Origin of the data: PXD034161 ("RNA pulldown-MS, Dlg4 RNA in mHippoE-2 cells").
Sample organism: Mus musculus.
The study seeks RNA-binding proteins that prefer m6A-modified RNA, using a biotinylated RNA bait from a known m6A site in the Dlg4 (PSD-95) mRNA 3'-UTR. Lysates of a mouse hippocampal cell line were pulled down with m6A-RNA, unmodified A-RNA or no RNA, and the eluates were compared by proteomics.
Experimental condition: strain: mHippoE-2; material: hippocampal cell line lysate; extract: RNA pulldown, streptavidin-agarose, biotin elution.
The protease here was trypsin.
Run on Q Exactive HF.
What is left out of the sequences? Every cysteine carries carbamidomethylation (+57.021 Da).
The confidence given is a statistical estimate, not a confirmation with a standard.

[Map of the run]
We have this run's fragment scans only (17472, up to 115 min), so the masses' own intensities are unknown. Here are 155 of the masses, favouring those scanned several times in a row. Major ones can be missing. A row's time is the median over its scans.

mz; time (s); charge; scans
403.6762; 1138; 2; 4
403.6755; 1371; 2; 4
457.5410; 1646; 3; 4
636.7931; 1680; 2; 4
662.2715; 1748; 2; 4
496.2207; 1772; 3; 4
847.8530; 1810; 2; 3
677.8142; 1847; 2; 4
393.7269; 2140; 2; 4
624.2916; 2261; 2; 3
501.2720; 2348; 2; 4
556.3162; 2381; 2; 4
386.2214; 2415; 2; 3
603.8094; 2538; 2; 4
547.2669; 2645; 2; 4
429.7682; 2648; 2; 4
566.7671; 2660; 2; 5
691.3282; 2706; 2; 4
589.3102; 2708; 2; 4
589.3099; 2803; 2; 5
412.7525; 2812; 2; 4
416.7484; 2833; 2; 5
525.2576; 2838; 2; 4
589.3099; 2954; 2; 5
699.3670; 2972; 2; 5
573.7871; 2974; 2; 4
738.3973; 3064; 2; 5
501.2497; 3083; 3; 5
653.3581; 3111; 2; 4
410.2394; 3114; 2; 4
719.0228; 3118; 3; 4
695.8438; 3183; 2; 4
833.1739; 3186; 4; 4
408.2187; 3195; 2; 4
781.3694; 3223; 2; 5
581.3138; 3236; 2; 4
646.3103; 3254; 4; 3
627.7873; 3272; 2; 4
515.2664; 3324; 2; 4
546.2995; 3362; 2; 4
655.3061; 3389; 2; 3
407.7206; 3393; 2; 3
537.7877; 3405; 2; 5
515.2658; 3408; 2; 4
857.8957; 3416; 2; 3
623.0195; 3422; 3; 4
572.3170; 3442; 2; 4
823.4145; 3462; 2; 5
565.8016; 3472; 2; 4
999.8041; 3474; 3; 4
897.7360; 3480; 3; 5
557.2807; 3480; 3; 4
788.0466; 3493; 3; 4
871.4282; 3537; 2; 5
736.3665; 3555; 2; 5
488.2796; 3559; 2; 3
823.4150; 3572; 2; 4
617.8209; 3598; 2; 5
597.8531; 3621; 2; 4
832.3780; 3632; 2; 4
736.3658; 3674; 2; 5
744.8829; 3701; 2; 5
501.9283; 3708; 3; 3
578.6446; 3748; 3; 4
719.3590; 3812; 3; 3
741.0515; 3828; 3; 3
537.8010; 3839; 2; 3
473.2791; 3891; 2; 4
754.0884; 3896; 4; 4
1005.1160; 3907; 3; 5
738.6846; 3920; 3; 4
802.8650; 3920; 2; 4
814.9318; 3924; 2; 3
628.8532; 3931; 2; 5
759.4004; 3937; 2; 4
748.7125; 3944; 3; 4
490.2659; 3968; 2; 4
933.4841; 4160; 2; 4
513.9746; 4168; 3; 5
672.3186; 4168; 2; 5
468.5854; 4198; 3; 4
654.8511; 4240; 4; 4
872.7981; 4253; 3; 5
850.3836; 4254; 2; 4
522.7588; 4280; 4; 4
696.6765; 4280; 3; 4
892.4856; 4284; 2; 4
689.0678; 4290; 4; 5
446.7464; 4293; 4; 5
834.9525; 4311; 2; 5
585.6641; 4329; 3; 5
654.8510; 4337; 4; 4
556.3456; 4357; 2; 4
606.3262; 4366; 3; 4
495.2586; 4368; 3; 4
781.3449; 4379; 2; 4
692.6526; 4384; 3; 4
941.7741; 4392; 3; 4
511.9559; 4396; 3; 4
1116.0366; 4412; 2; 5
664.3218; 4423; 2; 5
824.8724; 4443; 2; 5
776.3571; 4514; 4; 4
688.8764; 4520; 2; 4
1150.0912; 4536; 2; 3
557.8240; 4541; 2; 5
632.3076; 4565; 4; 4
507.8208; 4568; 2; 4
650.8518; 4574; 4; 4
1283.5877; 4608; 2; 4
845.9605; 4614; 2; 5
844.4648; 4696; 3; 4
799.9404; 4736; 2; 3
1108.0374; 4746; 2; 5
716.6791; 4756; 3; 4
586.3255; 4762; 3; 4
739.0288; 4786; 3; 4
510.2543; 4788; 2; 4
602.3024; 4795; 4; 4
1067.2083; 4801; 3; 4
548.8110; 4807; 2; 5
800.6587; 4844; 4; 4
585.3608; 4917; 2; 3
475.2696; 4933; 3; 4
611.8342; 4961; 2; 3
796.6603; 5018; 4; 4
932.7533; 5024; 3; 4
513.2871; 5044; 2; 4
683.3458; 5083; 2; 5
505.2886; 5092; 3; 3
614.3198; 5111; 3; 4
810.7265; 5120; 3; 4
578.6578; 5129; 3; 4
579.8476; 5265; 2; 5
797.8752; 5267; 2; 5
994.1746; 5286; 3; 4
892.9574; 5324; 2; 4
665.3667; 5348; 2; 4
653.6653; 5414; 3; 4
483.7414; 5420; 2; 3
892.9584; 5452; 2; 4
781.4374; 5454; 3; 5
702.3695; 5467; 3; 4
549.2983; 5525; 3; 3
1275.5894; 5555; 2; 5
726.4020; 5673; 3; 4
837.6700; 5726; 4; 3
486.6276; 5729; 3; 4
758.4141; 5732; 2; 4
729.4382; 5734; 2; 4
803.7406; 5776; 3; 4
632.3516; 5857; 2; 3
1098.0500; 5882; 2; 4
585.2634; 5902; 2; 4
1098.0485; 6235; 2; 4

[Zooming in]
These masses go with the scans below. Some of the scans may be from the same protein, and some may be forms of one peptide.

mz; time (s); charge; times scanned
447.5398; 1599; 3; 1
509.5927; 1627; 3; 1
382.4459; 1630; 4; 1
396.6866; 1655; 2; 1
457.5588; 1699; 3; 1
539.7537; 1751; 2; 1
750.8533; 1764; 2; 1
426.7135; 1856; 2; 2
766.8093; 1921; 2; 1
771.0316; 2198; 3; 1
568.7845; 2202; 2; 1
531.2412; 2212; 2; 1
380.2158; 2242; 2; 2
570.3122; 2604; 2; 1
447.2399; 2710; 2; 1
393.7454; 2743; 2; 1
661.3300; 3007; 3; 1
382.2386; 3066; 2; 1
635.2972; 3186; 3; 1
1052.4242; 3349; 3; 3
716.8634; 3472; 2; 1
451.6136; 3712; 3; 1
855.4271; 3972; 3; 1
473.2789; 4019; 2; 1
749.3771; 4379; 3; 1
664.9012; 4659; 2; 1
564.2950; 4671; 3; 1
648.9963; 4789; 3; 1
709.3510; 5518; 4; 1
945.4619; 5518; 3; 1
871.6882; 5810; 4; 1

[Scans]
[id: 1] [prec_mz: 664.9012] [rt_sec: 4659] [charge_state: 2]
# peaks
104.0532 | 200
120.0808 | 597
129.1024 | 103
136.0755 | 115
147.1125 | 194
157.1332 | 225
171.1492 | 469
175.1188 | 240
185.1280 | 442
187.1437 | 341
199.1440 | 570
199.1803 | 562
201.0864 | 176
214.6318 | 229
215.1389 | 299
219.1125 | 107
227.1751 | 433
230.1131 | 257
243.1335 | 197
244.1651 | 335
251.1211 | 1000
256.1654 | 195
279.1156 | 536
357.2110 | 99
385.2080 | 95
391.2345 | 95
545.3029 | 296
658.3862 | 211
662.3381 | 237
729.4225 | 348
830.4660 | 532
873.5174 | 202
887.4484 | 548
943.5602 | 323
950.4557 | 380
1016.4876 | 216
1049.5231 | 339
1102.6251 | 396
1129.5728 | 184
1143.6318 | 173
Best match: IITQLQLQFPK (near certain, 99%)
Source protein: G patch domain-containing protein 3 (Gpatch3, Q8BIY1)
Ion assignments: 147.11: y1, 244.17: y2, 391.23: y3, 873.52: y7, 1102.63: y9, 227.18: b2, 129.10: y1-H2O, 199.18: a2, 120.08: imm F
Probably co-isolated: VVLEGPAPWGFR, charge 2, m/z 664.36; its peaks: 175.12: y1, 199.14: b2, 662.34: y5, 887.45: y8, 1016.49: y9, 1129.57: y10

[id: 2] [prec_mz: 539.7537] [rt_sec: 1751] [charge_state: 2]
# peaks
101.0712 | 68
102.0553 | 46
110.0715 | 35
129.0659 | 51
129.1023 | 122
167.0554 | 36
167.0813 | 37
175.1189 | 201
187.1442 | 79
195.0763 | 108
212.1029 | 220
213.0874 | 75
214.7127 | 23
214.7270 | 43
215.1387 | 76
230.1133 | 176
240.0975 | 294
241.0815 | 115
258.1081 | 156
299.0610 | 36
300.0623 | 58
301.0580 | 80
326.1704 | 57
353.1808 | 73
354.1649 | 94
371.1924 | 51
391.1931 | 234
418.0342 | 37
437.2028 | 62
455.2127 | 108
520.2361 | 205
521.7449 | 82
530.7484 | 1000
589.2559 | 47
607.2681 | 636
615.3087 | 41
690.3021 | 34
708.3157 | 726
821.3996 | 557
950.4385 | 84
Best match: QELTSESER (near certain, 99%)
Source protein: Adenylate kinase isoenzyme 5 (Ak5, Q920P5)
Ion assignments: 175.12: y1, 391.19: y3, 520.24: y4, 607.27: y5, 708.32: y6, 821.40: y7, 950.44: y8, 258.11: b2, 371.19: b3, 589.26: y5-H2O, 690.30: y6-H2O, 240.10: b2-H2O, 241.08: b2-NH3, 353.18: b3-H2O, 354.16: b3-NH3, 455.21: b4-NH3, 101.07: a1, 230.11: a2, 530.75: parent-H2O++, 187.14: int(LT-CO), 215.14: int(LT), 102.06: imm E

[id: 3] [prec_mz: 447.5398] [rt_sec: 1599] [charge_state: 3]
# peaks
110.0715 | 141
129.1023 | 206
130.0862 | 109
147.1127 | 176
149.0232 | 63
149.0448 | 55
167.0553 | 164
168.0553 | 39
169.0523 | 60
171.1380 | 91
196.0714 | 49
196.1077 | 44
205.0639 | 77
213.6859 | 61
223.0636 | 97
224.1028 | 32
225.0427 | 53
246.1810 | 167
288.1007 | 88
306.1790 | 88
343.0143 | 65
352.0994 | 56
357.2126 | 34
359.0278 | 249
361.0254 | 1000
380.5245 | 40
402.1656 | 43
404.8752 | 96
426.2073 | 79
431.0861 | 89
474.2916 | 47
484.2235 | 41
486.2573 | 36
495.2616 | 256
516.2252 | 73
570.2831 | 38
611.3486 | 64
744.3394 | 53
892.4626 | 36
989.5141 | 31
Best match: M[+15.9949]GM[+15.9949]PSGHHVEVK (near certain, 99%)
Source protein: Zinc finger CCCH-type antiviral protein 1 (Zc3hav1, Q3UPF5)
Ion assignments: 147.11: y1, 246.18: y2, 474.29: y4, 611.35: y5, 306.18: y5++, 892.46: y8, 989.51: y9, 495.26: y9++, 205.06: b2, 352.10: b3, 129.10: y1-H2O, 130.09: y1-NH3, 357.21: y3-H2O, 486.26: y9-H2O++, 288.10: b3-CH4SO, 426.21: parent-CH4SO+++, 110.07: imm H

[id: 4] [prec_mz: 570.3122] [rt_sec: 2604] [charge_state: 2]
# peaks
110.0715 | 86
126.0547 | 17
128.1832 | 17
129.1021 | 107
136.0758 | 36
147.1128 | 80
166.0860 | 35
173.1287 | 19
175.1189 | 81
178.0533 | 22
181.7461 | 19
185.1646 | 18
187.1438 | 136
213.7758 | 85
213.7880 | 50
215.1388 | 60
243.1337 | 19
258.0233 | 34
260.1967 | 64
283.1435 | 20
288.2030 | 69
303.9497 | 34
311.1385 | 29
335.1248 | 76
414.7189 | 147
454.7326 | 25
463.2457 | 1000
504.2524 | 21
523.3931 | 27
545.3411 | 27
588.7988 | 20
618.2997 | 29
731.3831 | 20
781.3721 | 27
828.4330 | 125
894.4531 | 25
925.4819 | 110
Best match: TLPPLNGGQSR (near certain, 99%)
Source protein: Adenylate kinase isoenzyme 5 (Ak5, Q920P5)
Ion assignments: 175.12: y1, 504.25: y5, 618.30: y6, 731.38: y7, 828.43: y8, 414.72: y8++, 925.48: y9, 463.25: y9++, 215.14: b2, 454.73: y9-NH3++, 187.14: a2

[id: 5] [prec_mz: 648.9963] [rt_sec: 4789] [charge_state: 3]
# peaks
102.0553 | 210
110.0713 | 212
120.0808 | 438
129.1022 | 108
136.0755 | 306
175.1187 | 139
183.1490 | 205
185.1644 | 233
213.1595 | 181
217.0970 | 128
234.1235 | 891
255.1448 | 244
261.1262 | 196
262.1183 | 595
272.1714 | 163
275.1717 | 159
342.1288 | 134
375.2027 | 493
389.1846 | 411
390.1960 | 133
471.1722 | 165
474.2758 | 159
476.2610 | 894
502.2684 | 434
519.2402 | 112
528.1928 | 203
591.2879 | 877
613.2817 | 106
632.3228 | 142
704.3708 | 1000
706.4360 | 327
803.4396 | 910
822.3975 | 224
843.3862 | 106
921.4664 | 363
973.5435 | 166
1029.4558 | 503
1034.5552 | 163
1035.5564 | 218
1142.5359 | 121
Best match: LM[+15.9949]QIPDEEGIVIDGFPR (near certain, 99%)
Source protein: Adenylate kinase isoenzyme 5 (Ak5, Q920P5)
Ion assignments: 175.12: y1, 272.17: y2, 476.26: y4, 591.29: y5, 704.37: y6, 803.44: y7, 973.54: y9, 261.13: b2, 389.18: b3, 502.27: b4, 843.39: b7, 1029.46: b9, 1142.54: b10, 255.14: y2-NH3, 474.28: a4, 185.16: int(IV-CO), 213.16: int(IV), 342.13: int(PDE), 471.17: int(PDEE), 528.19: int(PDEEG), 102.06: imm E, 120.08: imm F

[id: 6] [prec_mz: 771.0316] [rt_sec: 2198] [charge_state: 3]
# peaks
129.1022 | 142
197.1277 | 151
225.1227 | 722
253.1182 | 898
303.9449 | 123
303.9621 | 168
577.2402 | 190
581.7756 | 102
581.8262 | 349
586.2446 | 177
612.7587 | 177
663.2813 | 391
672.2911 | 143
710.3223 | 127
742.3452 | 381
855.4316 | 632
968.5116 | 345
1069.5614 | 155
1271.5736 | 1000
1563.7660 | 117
Best match: KHEEDGGTTDTATILSNQHEK (very likely, 90%)
Source protein: E3 ubiquitin-protein ligase PDZRN3 (Pdzrn3, Q69ZS0)
Ion assignments: 742.35: y6, 855.43: y7, 968.51: y8, 1069.56: y9, 586.24: b11++, 672.29: b13++, 129.10: y1-H2O, 577.24: b11-H2O++, 612.76: b12-H2O++, 663.28: b13-H2O++

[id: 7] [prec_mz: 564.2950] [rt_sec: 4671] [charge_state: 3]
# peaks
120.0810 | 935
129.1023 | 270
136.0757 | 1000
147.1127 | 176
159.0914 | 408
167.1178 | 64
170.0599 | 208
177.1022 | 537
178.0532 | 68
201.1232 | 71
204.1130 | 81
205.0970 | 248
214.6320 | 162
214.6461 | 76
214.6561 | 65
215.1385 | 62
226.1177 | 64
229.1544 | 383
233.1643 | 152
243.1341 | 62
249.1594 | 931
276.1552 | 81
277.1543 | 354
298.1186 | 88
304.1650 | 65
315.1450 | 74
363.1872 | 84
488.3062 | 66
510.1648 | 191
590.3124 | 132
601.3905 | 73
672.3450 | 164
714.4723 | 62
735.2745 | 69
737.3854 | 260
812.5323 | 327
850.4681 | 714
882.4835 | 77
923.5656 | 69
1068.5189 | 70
Best match: AYCDPQIEIIVIEK (near certain, 99%)
Source protein: Zinc finger CCCH-type antiviral protein 1 (Zc3hav1, Q3UPF5)
Ion assignments: 147.11: y1, 276.16: y2, 488.31: y4, 601.39: y5, 714.47: y6, 510.16: b4, 735.27: b6, 129.10: y1-H2O, 136.08: imm Y

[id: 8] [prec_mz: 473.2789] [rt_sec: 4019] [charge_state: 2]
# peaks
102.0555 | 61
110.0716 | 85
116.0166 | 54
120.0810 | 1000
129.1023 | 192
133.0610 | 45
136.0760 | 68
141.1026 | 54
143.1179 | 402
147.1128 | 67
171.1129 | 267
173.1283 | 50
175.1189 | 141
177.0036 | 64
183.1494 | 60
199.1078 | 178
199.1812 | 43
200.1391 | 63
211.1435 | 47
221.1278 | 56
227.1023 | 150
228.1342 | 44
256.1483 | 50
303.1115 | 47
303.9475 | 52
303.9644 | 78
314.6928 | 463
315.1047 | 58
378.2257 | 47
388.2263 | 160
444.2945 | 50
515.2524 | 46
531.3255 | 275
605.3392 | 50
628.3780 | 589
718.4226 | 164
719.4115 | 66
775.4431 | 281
Best match: unassigned

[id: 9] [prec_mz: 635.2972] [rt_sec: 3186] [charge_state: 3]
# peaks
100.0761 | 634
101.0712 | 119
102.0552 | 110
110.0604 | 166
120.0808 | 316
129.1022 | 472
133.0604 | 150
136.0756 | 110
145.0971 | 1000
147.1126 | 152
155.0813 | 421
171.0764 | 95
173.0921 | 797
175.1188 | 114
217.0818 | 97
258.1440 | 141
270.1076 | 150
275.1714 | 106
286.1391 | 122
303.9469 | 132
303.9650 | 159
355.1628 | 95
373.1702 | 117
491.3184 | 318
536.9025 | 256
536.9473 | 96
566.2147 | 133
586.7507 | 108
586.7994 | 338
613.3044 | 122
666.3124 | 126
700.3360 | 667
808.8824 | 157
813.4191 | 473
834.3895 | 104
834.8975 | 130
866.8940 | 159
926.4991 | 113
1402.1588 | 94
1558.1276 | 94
Best match: ATDN[+0.9840]GLEEM[+15.9949]ILSSNHQK (very likely, 90%)
Source protein: Zinc finger CCCH-type antiviral protein 1 (Zc3hav1, Q3UPF5)
Ion assignments: 147.11: y1, 275.17: y2, 613.30: y5, 700.34: y6, 813.42: y7, 926.50: y8, 666.31: y11++, 808.88: y14++, 173.09: b2, 129.10: y1-H2O, 258.14: y2-NH3, 155.08: b2-H2O, 270.11: b3-H2O, 145.10: a2, 217.08: int(TD), 286.14: int(N[+0.9840]GL), 101.07: imm Q, 102.06: imm E

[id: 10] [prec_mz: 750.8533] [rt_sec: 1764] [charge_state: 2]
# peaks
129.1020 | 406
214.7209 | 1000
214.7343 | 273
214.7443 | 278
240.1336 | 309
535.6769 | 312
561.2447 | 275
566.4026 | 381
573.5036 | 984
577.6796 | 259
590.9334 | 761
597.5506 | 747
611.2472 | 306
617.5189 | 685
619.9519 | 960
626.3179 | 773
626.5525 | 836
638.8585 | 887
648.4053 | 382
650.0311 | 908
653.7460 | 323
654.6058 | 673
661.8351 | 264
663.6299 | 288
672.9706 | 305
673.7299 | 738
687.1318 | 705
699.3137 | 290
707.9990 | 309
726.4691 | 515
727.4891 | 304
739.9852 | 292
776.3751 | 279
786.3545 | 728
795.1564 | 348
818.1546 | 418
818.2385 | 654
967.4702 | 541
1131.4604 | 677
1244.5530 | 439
Best match: KQICGQPQPCER (very likely, 90%)
Source protein: Zinc finger CCCH-type antiviral protein 1 (Zc3hav1, Q3UPF5)
Ion assignments: 561.24: y4, 786.35: y6, 1131.46: y9, 1244.55: y10, 240.13: b2-NH3

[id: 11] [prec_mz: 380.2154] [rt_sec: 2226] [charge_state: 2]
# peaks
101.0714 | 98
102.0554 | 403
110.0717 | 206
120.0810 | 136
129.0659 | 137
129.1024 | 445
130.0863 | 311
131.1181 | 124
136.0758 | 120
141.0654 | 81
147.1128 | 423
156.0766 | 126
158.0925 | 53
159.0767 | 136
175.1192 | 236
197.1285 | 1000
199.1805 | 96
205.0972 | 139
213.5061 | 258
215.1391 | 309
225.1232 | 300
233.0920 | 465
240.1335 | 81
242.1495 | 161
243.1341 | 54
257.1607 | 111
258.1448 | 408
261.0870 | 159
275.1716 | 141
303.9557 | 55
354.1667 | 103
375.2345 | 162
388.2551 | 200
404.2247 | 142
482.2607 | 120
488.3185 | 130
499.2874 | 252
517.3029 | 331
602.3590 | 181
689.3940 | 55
Best match: ELEALGK (long shot, 30%); or EIEAIGK (long shot, 30%)
Source protein: SEC14 domain and spectrin repeat-containing protein 1 (Sestd1, Q80UK0) (or a close relative), if the peptide is right
Ion assignments (top candidate): 147.11: y1, 388.26: y4, 517.30: y5, 243.13: b2, 129.10: y1-H2O, 130.09: y1-NH3, 499.29: y5-H2O, 225.12: b2-H2O, 354.17: b3-H2O, 102.06: a1, 215.14: a2, 242.15: int(ALG)

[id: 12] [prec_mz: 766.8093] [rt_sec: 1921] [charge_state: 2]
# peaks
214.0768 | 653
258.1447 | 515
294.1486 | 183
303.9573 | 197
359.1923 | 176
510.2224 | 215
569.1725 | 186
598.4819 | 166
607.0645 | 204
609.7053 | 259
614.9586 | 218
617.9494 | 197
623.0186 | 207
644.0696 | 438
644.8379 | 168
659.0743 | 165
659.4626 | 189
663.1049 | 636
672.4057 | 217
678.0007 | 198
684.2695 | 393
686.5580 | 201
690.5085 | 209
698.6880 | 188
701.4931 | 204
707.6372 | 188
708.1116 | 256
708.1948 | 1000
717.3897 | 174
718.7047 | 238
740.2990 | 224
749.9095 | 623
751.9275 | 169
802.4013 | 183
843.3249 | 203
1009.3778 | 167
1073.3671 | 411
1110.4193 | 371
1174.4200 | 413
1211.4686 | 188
Best match: SGLTTDDDAM[+15.9949]SEM[+15.9949]K (near certain, 99%)
Source protein: E3 ubiquitin-protein ligase PDZRN3 (Pdzrn3, Q69ZS0)
Ion assignments: 294.15: y2, 510.22: y4, 843.32: y7, 1073.37: y9, 1174.42: y10, 258.14: b3, 359.19: b4, 1110.42: b11, 1009.38: y9-CH4SO, 1211.47: y11-CH4SO

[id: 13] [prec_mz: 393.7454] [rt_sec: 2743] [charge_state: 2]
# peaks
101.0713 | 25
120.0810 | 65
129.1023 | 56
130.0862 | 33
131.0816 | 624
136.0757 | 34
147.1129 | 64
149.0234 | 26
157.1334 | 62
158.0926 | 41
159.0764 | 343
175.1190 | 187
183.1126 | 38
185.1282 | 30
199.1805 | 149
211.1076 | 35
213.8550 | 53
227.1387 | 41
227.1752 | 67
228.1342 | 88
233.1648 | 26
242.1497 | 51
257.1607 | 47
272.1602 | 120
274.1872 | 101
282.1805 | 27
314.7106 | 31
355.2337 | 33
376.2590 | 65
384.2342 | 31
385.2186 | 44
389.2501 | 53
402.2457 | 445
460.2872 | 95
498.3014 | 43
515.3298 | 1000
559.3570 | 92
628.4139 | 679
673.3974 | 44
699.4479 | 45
Best match: SAILQVR (near certain, 99%)
Source protein: RNA-binding protein NOB1 (Nob1, Q8BW10)
Ion assignments: 175.12: y1, 274.19: y2, 402.25: y3, 515.33: y4, 628.41: y5, 314.71: y5++, 699.45: y6, 159.08: b2, 272.16: b3, 158.09: y1-NH3, 257.16: y2-NH3, 384.23: y3-H2O, 385.22: y3-NH3, 498.30: y4-NH3, 131.08: a2, 157.13: int(AI-CO), 185.13: int(AI), 199.18: int(IL-CO), 227.18: int(IL), 228.13: int(QV), 242.15: int(LQ), 355.23: int(ILQ), 101.07: imm Q

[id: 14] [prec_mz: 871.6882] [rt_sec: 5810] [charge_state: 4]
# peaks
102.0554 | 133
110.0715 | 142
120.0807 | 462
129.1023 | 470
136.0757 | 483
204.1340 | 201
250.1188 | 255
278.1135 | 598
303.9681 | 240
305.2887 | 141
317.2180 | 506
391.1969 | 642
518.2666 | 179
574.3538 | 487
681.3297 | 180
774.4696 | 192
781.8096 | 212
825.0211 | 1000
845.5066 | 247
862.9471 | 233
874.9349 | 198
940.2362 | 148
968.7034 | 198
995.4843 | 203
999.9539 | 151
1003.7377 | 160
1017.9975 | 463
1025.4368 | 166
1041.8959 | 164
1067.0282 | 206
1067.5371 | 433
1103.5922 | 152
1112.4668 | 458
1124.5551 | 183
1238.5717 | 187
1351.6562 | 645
Best match: GKNEDIDRVPFLNSYIDGVTM[+15.9949]EEATVSGILGK (very likely, 90%)
Source protein: Zinc finger CCCH-type antiviral protein 1 (Zc3hav1, Q3UPF5)
Ion assignments: 204.13: y2, 317.22: y3, 574.35: y6, 774.47: y8, 845.51: y9, 1103.59: y11, 1124.56: b10, 874.93: b15++, 1067.03: b19++, 129.10: y1-H2O, 102.06: imm E, 120.08: imm F, 136.08: imm Y, 1067.54: b19++ 13C

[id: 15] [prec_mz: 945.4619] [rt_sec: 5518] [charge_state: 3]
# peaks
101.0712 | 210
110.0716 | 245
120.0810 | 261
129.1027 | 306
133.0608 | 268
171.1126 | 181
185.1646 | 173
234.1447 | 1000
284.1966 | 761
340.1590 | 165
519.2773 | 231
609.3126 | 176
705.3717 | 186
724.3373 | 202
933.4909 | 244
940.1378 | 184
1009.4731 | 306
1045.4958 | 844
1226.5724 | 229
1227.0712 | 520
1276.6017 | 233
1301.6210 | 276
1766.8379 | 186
Best match: GLIVTFDADRDEDAVFHDISVAVDSK (very likely, 90%)
Source protein: Adenylate kinase isoenzyme 5 (Ak5, Q920P5)
Ion assignments: 234.14: y2, 519.28: y5, 705.37: y7, 933.49: y9, 609.31: y11++, 1009.47: y18++, 1226.57: y22++, 171.11: b2, 284.20: b3, 724.34: b13++, 129.10: y1-H2O, 110.07: imm H, 120.08: imm F, 1227.07: y22++ 13C

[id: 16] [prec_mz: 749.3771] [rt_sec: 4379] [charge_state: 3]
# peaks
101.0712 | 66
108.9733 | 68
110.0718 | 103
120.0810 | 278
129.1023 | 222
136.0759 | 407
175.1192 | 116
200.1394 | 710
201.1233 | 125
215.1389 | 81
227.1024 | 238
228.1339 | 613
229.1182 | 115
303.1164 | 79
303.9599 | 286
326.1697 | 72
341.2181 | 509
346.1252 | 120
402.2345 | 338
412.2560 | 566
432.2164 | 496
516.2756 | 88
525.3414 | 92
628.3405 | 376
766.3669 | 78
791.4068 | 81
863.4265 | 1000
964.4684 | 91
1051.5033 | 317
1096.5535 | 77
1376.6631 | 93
Best match: NLLAITEDPEVSTPSYNPSAK (near certain, 99%)
Source protein: E3 ubiquitin-protein ligase PDZRN3 (Pdzrn3, Q69ZS0)
Ion assignments: 402.23: y4, 516.28: y5, 766.37: y7, 863.43: y8, 432.22: y8++, 964.47: y9, 1051.50: y10, 1376.66: y13, 228.13: b2, 341.22: b3, 412.26: b4, 525.34: b5, 1096.55: b10, 129.10: y1-H2O, 201.12: y2-NH3, 200.14: a2, 215.14: int(IT), 227.10: int(PE), 229.12: int(EV), 326.17: int(PEV), 346.13: int(TED), 136.08: imm Y

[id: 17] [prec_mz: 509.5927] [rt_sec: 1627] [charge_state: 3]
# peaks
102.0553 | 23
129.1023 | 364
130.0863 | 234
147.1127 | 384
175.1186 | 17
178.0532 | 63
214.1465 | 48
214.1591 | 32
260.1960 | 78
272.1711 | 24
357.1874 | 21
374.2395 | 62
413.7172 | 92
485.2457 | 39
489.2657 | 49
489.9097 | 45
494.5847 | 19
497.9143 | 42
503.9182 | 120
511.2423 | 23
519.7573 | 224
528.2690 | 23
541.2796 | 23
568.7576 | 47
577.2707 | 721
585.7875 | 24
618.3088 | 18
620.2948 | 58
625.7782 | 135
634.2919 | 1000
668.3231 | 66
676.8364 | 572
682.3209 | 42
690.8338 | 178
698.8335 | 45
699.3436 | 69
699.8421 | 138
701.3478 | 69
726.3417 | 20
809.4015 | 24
Best match: RAEQQGRPDDNLK (near certain, 99%)
Source protein: Adenylate kinase isoenzyme 5 (Ak5, Q920P5)
Ion assignments: 147.11: y1, 260.20: y2, 374.24: y3, 489.27: y4, 701.35: y6, 357.19: b3, 485.25: b4, 413.72: b7++, 519.76: b9++, 577.27: b10++, 634.29: b11++, 690.83: b12++, 129.10: y1-H2O, 130.09: y1-NH3, 676.84: y12-H2O++, 809.40: b7-NH3, 511.24: b9-NH3++, 568.76: b10-NH3++, 625.78: b11-NH3++, 682.32: b12-NH3++, 503.92: parent-NH3+++, 102.06: imm E

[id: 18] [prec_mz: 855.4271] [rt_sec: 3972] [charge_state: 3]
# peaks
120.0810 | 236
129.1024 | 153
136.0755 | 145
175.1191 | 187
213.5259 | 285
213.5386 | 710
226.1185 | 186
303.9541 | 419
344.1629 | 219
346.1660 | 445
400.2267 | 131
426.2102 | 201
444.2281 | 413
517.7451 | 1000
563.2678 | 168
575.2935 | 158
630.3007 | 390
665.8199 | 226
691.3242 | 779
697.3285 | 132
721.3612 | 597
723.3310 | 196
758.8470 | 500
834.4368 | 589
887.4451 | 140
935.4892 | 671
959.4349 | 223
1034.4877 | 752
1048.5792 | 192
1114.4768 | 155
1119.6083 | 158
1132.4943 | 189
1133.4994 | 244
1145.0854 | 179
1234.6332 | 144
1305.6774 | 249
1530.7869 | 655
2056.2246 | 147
Best match: RGPDHQPVM[+15.9949]PQADALTLFSSPQR (near certain, 99%)
Source protein: Zinc finger CCCH-type antiviral protein 1 (Zc3hav1, Q3UPF5)
Ion assignments: 175.12: y1, 400.23: y3, 721.36: y6, 834.44: y7, 935.49: y8, 1048.58: y9, 1119.61: y10, 1234.63: y11, 1305.68: y12, 1530.79: y14, 426.21: b4, 563.27: b5, 691.32: b6, 346.17: b6++, 887.45: b8, 444.23: b8++, 1034.49: b9, 517.75: b9++, 630.30: b11++, 665.82: b12++, 723.33: b13++, 758.85: b14++, 226.12: int(QP), 344.16: int(PVM[+15.9949]), 120.08: imm F

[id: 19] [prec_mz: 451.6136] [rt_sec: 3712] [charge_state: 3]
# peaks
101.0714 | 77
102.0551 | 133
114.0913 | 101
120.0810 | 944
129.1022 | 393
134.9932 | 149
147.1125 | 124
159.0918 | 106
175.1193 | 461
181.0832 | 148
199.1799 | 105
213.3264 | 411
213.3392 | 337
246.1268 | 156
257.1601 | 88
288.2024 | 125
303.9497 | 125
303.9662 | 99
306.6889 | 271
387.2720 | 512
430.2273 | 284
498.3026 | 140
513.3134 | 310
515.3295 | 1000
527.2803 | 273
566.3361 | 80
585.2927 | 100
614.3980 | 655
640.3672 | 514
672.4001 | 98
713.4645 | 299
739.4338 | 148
Best match: TAKEPIVVQVLR (near certain, 99%)
Source protein: E3 ubiquitin-protein ligase PDZRN3 (Pdzrn3, Q69ZS0)
Ion assignments: 175.12: y1, 288.20: y2, 387.27: y3, 515.33: y4, 614.40: y5, 713.46: y6, 430.23: b4, 527.28: b5, 640.37: b6, 739.43: b7, 498.30: y4-NH3, 101.07: imm Q, 102.06: imm E

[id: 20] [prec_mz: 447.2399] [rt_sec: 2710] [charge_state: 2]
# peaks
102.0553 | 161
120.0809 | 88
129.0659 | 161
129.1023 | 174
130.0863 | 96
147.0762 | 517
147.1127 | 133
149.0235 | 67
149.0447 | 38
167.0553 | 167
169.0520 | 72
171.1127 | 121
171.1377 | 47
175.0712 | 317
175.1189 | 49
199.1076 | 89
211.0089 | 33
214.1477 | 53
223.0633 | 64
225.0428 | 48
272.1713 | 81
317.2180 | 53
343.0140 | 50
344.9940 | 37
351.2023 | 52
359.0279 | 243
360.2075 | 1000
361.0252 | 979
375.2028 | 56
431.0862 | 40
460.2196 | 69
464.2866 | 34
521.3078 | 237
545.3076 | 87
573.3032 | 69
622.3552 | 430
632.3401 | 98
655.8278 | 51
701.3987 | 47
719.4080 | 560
Best match: SSPTGFGIK (near certain, 99%)
Source protein: Zinc finger CCCH-type antiviral protein 1 (Zc3hav1, Q3UPF5)
Ion assignments: 147.11: y1, 317.22: y3, 464.29: y4, 521.31: y5, 622.36: y6, 719.41: y7, 360.21: y7++, 175.07: b2, 129.10: y1-H2O, 130.09: y1-NH3, 701.40: y7-H2O, 351.20: y7-H2O++, 147.08: a2, 171.11: int(GI), 199.11: int(PT), 375.20: int(GFGI), 460.22: int(PTGFG), 573.30: int(PTGFGI), 120.08: imm F

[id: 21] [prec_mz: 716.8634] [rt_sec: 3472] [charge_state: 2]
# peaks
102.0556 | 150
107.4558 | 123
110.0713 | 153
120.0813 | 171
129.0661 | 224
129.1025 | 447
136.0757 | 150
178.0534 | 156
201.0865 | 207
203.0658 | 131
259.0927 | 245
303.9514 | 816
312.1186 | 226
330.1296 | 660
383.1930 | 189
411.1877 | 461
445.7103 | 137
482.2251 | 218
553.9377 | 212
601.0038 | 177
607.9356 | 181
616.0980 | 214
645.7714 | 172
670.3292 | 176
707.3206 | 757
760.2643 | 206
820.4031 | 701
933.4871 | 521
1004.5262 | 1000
Best match: EEAVALLTSEENK (near certain, 99%)
Source protein: E3 ubiquitin-protein ligase PDZRN3 (Pdzrn3, Q69ZS0)
Ion assignments: 707.32: y6, 820.40: y7, 933.49: y8, 1004.53: y9, 259.09: b2, 330.13: b3, 129.10: y1-H2O, 312.12: b3-H2O, 411.19: b4-H2O, 482.23: b5-H2O, 102.06: a1, 201.09: int(EA)

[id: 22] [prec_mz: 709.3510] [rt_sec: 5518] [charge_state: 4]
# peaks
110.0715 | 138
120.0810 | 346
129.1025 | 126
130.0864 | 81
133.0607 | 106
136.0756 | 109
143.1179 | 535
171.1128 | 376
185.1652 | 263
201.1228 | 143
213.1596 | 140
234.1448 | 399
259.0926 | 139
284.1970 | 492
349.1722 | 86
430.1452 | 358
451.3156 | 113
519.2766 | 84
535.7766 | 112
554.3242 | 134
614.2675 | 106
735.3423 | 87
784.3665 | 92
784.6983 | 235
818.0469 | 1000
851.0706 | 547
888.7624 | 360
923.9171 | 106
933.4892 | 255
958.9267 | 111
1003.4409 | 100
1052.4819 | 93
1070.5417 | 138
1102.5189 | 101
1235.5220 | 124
Same neutral mass as scan 15, at another charge and at about the same time. The peaks in common include that scan's b2, b3, y2, y5 and y9.
Best match: GLIVTFDADRDEDAVFHDISVAVDSK (very likely, 90%)
Source protein: Adenylate kinase isoenzyme 5 (Ak5, Q920P5)
Ion assignments: 234.14: y2, 349.17: y3, 519.28: y5, 933.49: y9, 1070.54: y10, 535.78: y10++, 1102.52: y20++, 735.34: y20+++, 784.37: y21+++, 818.05: y22+++, 851.07: y23+++, 888.76: y24+++, 171.11: b2, 284.20: b3, 129.10: y1-H2O, 130.09: y1-NH3, 143.12: a2, 185.17: int(IV-CO), 201.12: int(VT), 213.16: int(IV), 110.07: imm H, 120.08: imm F, 784.70: y21+++ 13C

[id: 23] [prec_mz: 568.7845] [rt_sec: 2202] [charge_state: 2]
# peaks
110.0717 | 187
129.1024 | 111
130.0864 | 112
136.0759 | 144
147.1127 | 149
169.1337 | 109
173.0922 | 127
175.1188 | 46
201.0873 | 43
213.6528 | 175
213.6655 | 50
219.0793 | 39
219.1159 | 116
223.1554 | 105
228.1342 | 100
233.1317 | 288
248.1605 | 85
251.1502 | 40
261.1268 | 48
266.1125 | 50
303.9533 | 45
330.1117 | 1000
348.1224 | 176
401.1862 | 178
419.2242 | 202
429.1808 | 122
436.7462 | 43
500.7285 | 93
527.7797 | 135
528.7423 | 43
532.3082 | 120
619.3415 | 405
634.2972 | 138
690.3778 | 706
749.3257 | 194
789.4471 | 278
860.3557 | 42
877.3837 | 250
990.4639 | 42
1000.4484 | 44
Best match: EAM[+15.9949]VASLGNTK (near certain, 99%)
Source protein: Adenylate kinase isoenzyme 5 (Ak5, Q920P5)
Ion assignments: 147.11: y1, 248.16: y2, 419.22: y4, 532.31: y5, 619.34: y6, 690.38: y7, 789.45: y8, 201.09: b2, 348.12: b3, 990.46: b10, 129.10: y1-H2O, 130.09: y1-NH3, 330.11: b3-H2O, 429.18: b4-H2O, 173.09: a2, 219.08: int(AM[+15.9949])

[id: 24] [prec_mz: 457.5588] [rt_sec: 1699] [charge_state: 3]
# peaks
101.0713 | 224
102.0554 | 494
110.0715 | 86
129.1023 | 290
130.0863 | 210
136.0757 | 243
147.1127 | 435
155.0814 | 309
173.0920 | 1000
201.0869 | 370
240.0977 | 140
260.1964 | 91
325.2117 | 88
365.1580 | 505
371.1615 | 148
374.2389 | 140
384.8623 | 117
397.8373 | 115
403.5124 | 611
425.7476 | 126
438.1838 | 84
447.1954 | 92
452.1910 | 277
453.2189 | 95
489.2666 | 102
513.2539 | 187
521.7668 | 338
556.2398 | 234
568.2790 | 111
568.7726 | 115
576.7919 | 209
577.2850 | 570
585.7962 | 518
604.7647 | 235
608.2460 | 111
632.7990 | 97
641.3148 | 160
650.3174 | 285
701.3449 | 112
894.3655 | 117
Relative to scan 17, the neutral mass is about 156.10 Da lighter. Shared peaks include that scan's y1, y2, y3, y4 and y6. Shifted by that mass, divided by the ion's charge: scan 17's b3 to 201.09 (b2 here), b11++ to 556.24 (b10++ here).
Best match: AEQQGRPDDNLK (near certain, 99%)
Source protein: Adenylate kinase isoenzyme 5 (Ak5, Q920P5)
Ion assignments: 147.11: y1, 260.20: y2, 374.24: y3, 489.27: y4, 701.34: y6, 521.77: y9++, 585.80: y10++, 650.32: y11++, 201.09: b2, 556.24: b10++, 129.10: y1-H2O, 130.09: y1-NH3, 513.25: y9-NH3++, 576.79: y10-H2O++, 577.29: y10-NH3++, 641.31: y11-H2O++, 173.09: a2, 101.07: imm Q, 102.06: imm E

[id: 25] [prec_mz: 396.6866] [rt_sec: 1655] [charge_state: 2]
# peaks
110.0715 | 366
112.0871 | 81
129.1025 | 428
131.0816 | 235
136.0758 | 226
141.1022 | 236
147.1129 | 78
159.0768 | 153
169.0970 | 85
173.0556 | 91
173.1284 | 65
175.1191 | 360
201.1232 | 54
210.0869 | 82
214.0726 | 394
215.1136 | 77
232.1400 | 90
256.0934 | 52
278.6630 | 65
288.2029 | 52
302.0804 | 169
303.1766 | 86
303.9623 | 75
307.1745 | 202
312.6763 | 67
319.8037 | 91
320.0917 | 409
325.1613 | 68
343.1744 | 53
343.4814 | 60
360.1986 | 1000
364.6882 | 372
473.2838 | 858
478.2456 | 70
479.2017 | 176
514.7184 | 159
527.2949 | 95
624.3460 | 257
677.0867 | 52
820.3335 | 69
Best match: DGM[+15.9949]LGAGR (near certain, 99%)
Source protein: RNA-binding protein NOB1 (Nob1, Q8BW10)
Ion assignments: 175.12: y1, 232.14: y2, 303.18: y3, 360.20: y4, 473.28: y5, 173.06: b2, 320.09: b3, 215.11: y2-NH3, 343.17: y4-NH3, 256.09: b3-CH4SO, 302.08: b3-H2O, 364.69: parent-CH4SO++, 112.09: imm R-NH3

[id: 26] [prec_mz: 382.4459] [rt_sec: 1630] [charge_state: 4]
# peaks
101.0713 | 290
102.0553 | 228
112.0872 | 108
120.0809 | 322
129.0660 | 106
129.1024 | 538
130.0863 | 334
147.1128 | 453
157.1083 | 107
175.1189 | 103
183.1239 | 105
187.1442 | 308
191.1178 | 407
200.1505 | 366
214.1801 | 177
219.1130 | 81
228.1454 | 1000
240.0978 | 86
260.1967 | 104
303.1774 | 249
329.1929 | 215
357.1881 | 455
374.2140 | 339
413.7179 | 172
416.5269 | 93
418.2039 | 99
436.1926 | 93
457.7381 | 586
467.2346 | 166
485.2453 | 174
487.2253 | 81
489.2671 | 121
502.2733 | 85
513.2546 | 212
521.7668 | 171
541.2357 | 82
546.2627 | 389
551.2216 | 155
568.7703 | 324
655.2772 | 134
The same neutral mass as scan 17, at another charge and at about the same time. The peaks in common include scan 17's b3, b4, b7++, y1, y2 and y4.
Best match: RAEQQGRPDDNLK (near certain, 99%)
Source protein: Adenylate kinase isoenzyme 5 (Ak5, Q920P5)
Ion assignments: 147.11: y1, 260.20: y2, 489.27: y4, 457.74: y8++, 521.77: y9++, 228.15: b2, 357.19: b3, 485.25: b4, 413.72: b7++, 129.10: y1-H2O, 130.09: y1-NH3, 513.25: y9-NH3++, 467.23: b4-H2O, 200.15: a2, 329.19: a3, 101.07: imm Q, 102.06: imm E, 112.09: imm R-NH3

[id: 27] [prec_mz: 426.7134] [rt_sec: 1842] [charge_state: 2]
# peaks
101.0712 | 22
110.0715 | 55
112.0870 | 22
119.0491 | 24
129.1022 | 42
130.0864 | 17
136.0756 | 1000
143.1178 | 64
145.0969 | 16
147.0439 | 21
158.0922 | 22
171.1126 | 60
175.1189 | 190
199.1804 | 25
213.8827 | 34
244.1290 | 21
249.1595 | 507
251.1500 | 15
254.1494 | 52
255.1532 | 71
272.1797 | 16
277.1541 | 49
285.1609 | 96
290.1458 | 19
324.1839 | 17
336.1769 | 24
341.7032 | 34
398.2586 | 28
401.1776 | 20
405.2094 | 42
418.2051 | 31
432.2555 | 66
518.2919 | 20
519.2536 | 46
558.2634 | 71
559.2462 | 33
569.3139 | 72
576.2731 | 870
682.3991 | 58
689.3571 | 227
Best match: YLGTQDR (near certain, 99%)
Source protein: Zinc finger CCCH-type antiviral protein 1 (Zc3hav1, Q3UPF5)
Ion assignments: 175.12: y1, 290.15: y2, 418.21: y3, 519.25: y4, 576.27: y5, 689.36: y6, 277.15: b2, 158.09: y1-NH3, 401.18: y3-NH3, 558.26: y5-H2O, 559.25: y5-NH3, 336.18: y6-H2O++, 249.16: a2, 143.12: int(LG-CO), 171.11: int(LG), 101.07: imm Q, 112.09: imm R-NH3, 136.08: imm Y

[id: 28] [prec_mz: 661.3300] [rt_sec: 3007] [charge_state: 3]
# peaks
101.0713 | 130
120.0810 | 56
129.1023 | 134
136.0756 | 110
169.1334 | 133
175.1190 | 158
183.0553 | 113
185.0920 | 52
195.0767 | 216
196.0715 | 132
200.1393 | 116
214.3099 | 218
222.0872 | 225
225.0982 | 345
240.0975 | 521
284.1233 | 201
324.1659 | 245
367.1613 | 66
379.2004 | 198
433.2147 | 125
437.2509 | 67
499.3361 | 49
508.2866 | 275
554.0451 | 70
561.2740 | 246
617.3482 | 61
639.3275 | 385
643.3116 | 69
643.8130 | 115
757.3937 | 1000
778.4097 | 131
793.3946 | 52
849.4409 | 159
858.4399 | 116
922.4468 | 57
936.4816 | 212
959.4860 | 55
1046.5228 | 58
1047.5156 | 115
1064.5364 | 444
Best match: SHVLAMPGETTTPVQGSNR (near certain, 99%)
Source protein: Zinc finger CCCH-type antiviral protein 1 (Zc3hav1, Q3UPF5)
Ion assignments: 175.12: y1, 433.21: y4, 561.27: y5, 757.39: y7, 379.20: y7++, 858.44: y8, 959.49: y9, 225.10: b2, 324.17: b3, 437.25: b4, 508.29: b5, 639.33: b6, 793.39: b8, 922.45: b9, 643.31: y6-NH3, 284.12: int(PGE), 101.07: imm Q

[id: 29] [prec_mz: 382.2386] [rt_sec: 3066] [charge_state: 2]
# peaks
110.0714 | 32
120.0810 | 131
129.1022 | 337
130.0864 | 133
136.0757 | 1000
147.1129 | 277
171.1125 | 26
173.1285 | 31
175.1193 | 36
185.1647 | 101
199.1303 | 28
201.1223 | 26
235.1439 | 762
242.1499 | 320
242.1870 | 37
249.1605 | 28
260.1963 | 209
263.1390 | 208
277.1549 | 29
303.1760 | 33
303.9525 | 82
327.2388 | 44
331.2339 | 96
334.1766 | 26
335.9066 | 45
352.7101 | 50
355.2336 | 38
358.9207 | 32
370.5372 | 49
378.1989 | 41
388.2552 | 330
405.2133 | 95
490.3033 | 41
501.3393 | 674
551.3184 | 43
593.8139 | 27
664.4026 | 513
Best match: VYLGALK (near certain, 98%)
Source protein: Pre-mRNA-processing-splicing factor 8 (Prpf8, Q99PV0) (or a close relative)
Ion assignments: 147.11: y1, 260.20: y2, 331.23: y3, 388.26: y4, 501.34: y5, 664.40: y6, 263.14: b2, 129.10: y1-H2O, 130.09: y1-NH3, 242.19: y2-H2O, 235.14: a2, 171.11: int(LG), 242.15: int(LGA), 249.16: int(YL-CO), 277.15: int(YL), 334.18: int(YLG), 355.23: int(LGAL), 405.21: int(YLGA), 136.08: imm Y

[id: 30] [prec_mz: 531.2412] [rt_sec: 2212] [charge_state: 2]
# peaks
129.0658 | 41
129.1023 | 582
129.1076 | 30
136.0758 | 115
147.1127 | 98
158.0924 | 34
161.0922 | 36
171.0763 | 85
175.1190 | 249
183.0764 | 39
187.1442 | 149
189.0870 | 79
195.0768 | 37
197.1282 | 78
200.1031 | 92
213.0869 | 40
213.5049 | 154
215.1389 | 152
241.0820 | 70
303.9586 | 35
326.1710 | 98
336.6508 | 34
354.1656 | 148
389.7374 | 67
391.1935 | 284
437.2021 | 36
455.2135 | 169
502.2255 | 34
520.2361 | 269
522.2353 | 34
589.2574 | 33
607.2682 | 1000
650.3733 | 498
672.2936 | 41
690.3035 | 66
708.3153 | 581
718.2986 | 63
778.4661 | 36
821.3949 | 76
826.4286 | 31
Relative to scan 2, this peptide measures about 17.02 Da lighter. Recurring here: that scan's y1, y3, y4, y5, y6 and y7. Shifted by that mass: scan 2's b2 to 241.08, b3 to 354.17.
Best match: [-17.0265]-QELTSESER (near certain, 99%)
Source protein: Adenylate kinase isoenzyme 5 (Ak5, Q920P5)
Ion assignments: 175.12: y1, 391.19: y3, 520.24: y4, 607.27: y5, 708.32: y6, 821.39: y7, 241.08: b2, 354.17: b3, 455.21: b4, 158.09: y1-NH3, 502.23: y4-H2O, 589.26: y5-H2O, 690.30: y6-H2O, 437.20: b4-H2O, 213.09: a2, 326.17: a3, 522.24: parent-H2O++, 161.09: int(TS-CO), 171.08: int(TS-H2O), 187.14: int(LT-CO), 189.09: int(TS), 197.13: int(LT-H2O), 215.14: int(LT)

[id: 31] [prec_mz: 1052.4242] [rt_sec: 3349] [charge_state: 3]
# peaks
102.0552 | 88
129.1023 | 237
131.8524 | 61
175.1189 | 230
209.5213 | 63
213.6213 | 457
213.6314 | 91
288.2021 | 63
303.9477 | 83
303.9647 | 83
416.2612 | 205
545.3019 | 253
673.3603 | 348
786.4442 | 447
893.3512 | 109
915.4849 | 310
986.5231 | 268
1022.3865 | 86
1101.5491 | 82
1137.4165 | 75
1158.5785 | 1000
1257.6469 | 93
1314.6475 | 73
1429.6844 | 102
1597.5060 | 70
Best match: no peptide assigned

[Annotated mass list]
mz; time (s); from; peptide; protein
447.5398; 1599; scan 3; M[+15.9949]GM[+15.9949]PSGHHVEVK; Zc3hav1
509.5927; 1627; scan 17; RAEQQGRPDDNLK; Ak5
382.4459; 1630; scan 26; RAEQQGRPDDNLK; Ak5
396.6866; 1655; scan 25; DGM[+15.9949]LGAGR; Nob1
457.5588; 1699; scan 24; AEQQGRPDDNLK; Ak5
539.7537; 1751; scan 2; QELTSESER; Ak5
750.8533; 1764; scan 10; KQICGQPQPCER; Zc3hav1
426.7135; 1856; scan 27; YLGTQDR; Zc3hav1
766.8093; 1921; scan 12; SGLTTDDDAM[+15.9949]SEM[+15.9949]K; Pdzrn3
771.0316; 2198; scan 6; KHEEDGGTTDTATILSNQHEK; Pdzrn3
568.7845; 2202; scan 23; EAM[+15.9949]VASLGNTK; Ak5
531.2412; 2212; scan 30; [-17.0265]-QELTSESER; Ak5
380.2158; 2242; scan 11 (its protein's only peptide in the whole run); ELEALGK (only a guess); Sestd1 (or a close relative), if the peptide is right (rests on one peptide)
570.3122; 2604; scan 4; TLPPLNGGQSR; Ak5
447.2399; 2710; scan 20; SSPTGFGIK; Zc3hav1
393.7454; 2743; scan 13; SAILQVR; Nob1
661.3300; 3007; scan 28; SHVLAMPGETTTPVQGSNR; Zc3hav1
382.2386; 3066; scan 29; VYLGALK; Prpf8 (or a close relative)
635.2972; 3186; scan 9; ATDN[+0.9840]GLEEM[+15.9949]ILSSNHQK; Zc3hav1
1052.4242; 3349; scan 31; unknown; -
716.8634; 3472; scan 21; EEAVALLTSEENK; Pdzrn3
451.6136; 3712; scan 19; TAKEPIVVQVLR; Pdzrn3
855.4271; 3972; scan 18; RGPDHQPVM[+15.9949]PQADALTLFSSPQR; Zc3hav1
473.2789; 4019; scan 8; unknown; -
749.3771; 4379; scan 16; NLLAITEDPEVSTPSYNPSAK; Pdzrn3
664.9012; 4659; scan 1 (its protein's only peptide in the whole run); IITQLQLQFPK; Gpatch3 (rests on one peptide)
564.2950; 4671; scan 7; AYCDPQIEIIVIEK; Zc3hav1
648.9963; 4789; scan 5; LM[+15.9949]QIPDEEGIVIDGFPR; Ak5
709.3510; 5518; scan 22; GLIVTFDADRDEDAVFHDISVAVDSK; Ak5
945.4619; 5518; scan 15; GLIVTFDADRDEDAVFHDISVAVDSK; Ak5
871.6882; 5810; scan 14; GKNEDIDRVPFLNSYIDGVTM[+15.9949]EEATVSGILGK; Zc3hav1

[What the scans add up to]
- Scans 2, 4, 5, 15, 17, 22, 23, 24, 26 and 30: 7 peptides of Adenylate kinase isoenzyme 5 (Ak5, Q920P5). These scans cover residues 66-76, 206-222, 257-269, 293-318, 413-421 and 446-456 of its 562 residues.
- Scans 3, 7, 9, 10, 14, 18, 20, 27 and 28: 9 peptides of Zinc finger CCCH-type antiviral protein 1 (Zc3hav1, Q3UPF5). These scans cover residues 159-170, 296-302, 369-412, 414-430, 489-497, 516-534, 648-661 and 786-808 of its 946 residues.
- Scans 6, 12, 16, 19 and 21: 5 peptides of E3 ubiquitin-protein ligase PDZRN3 (Pdzrn3, Q69ZS0). These scans cover residues 326-337, 482-494, 547-567, 804-824 and 952-965 of its 1063 residues.
- Scans 13 and 25: 2 peptides of RNA-binding protein NOB1 (Nob1, Q8BW10). These scans cover residues 373-387 of its 403 residues.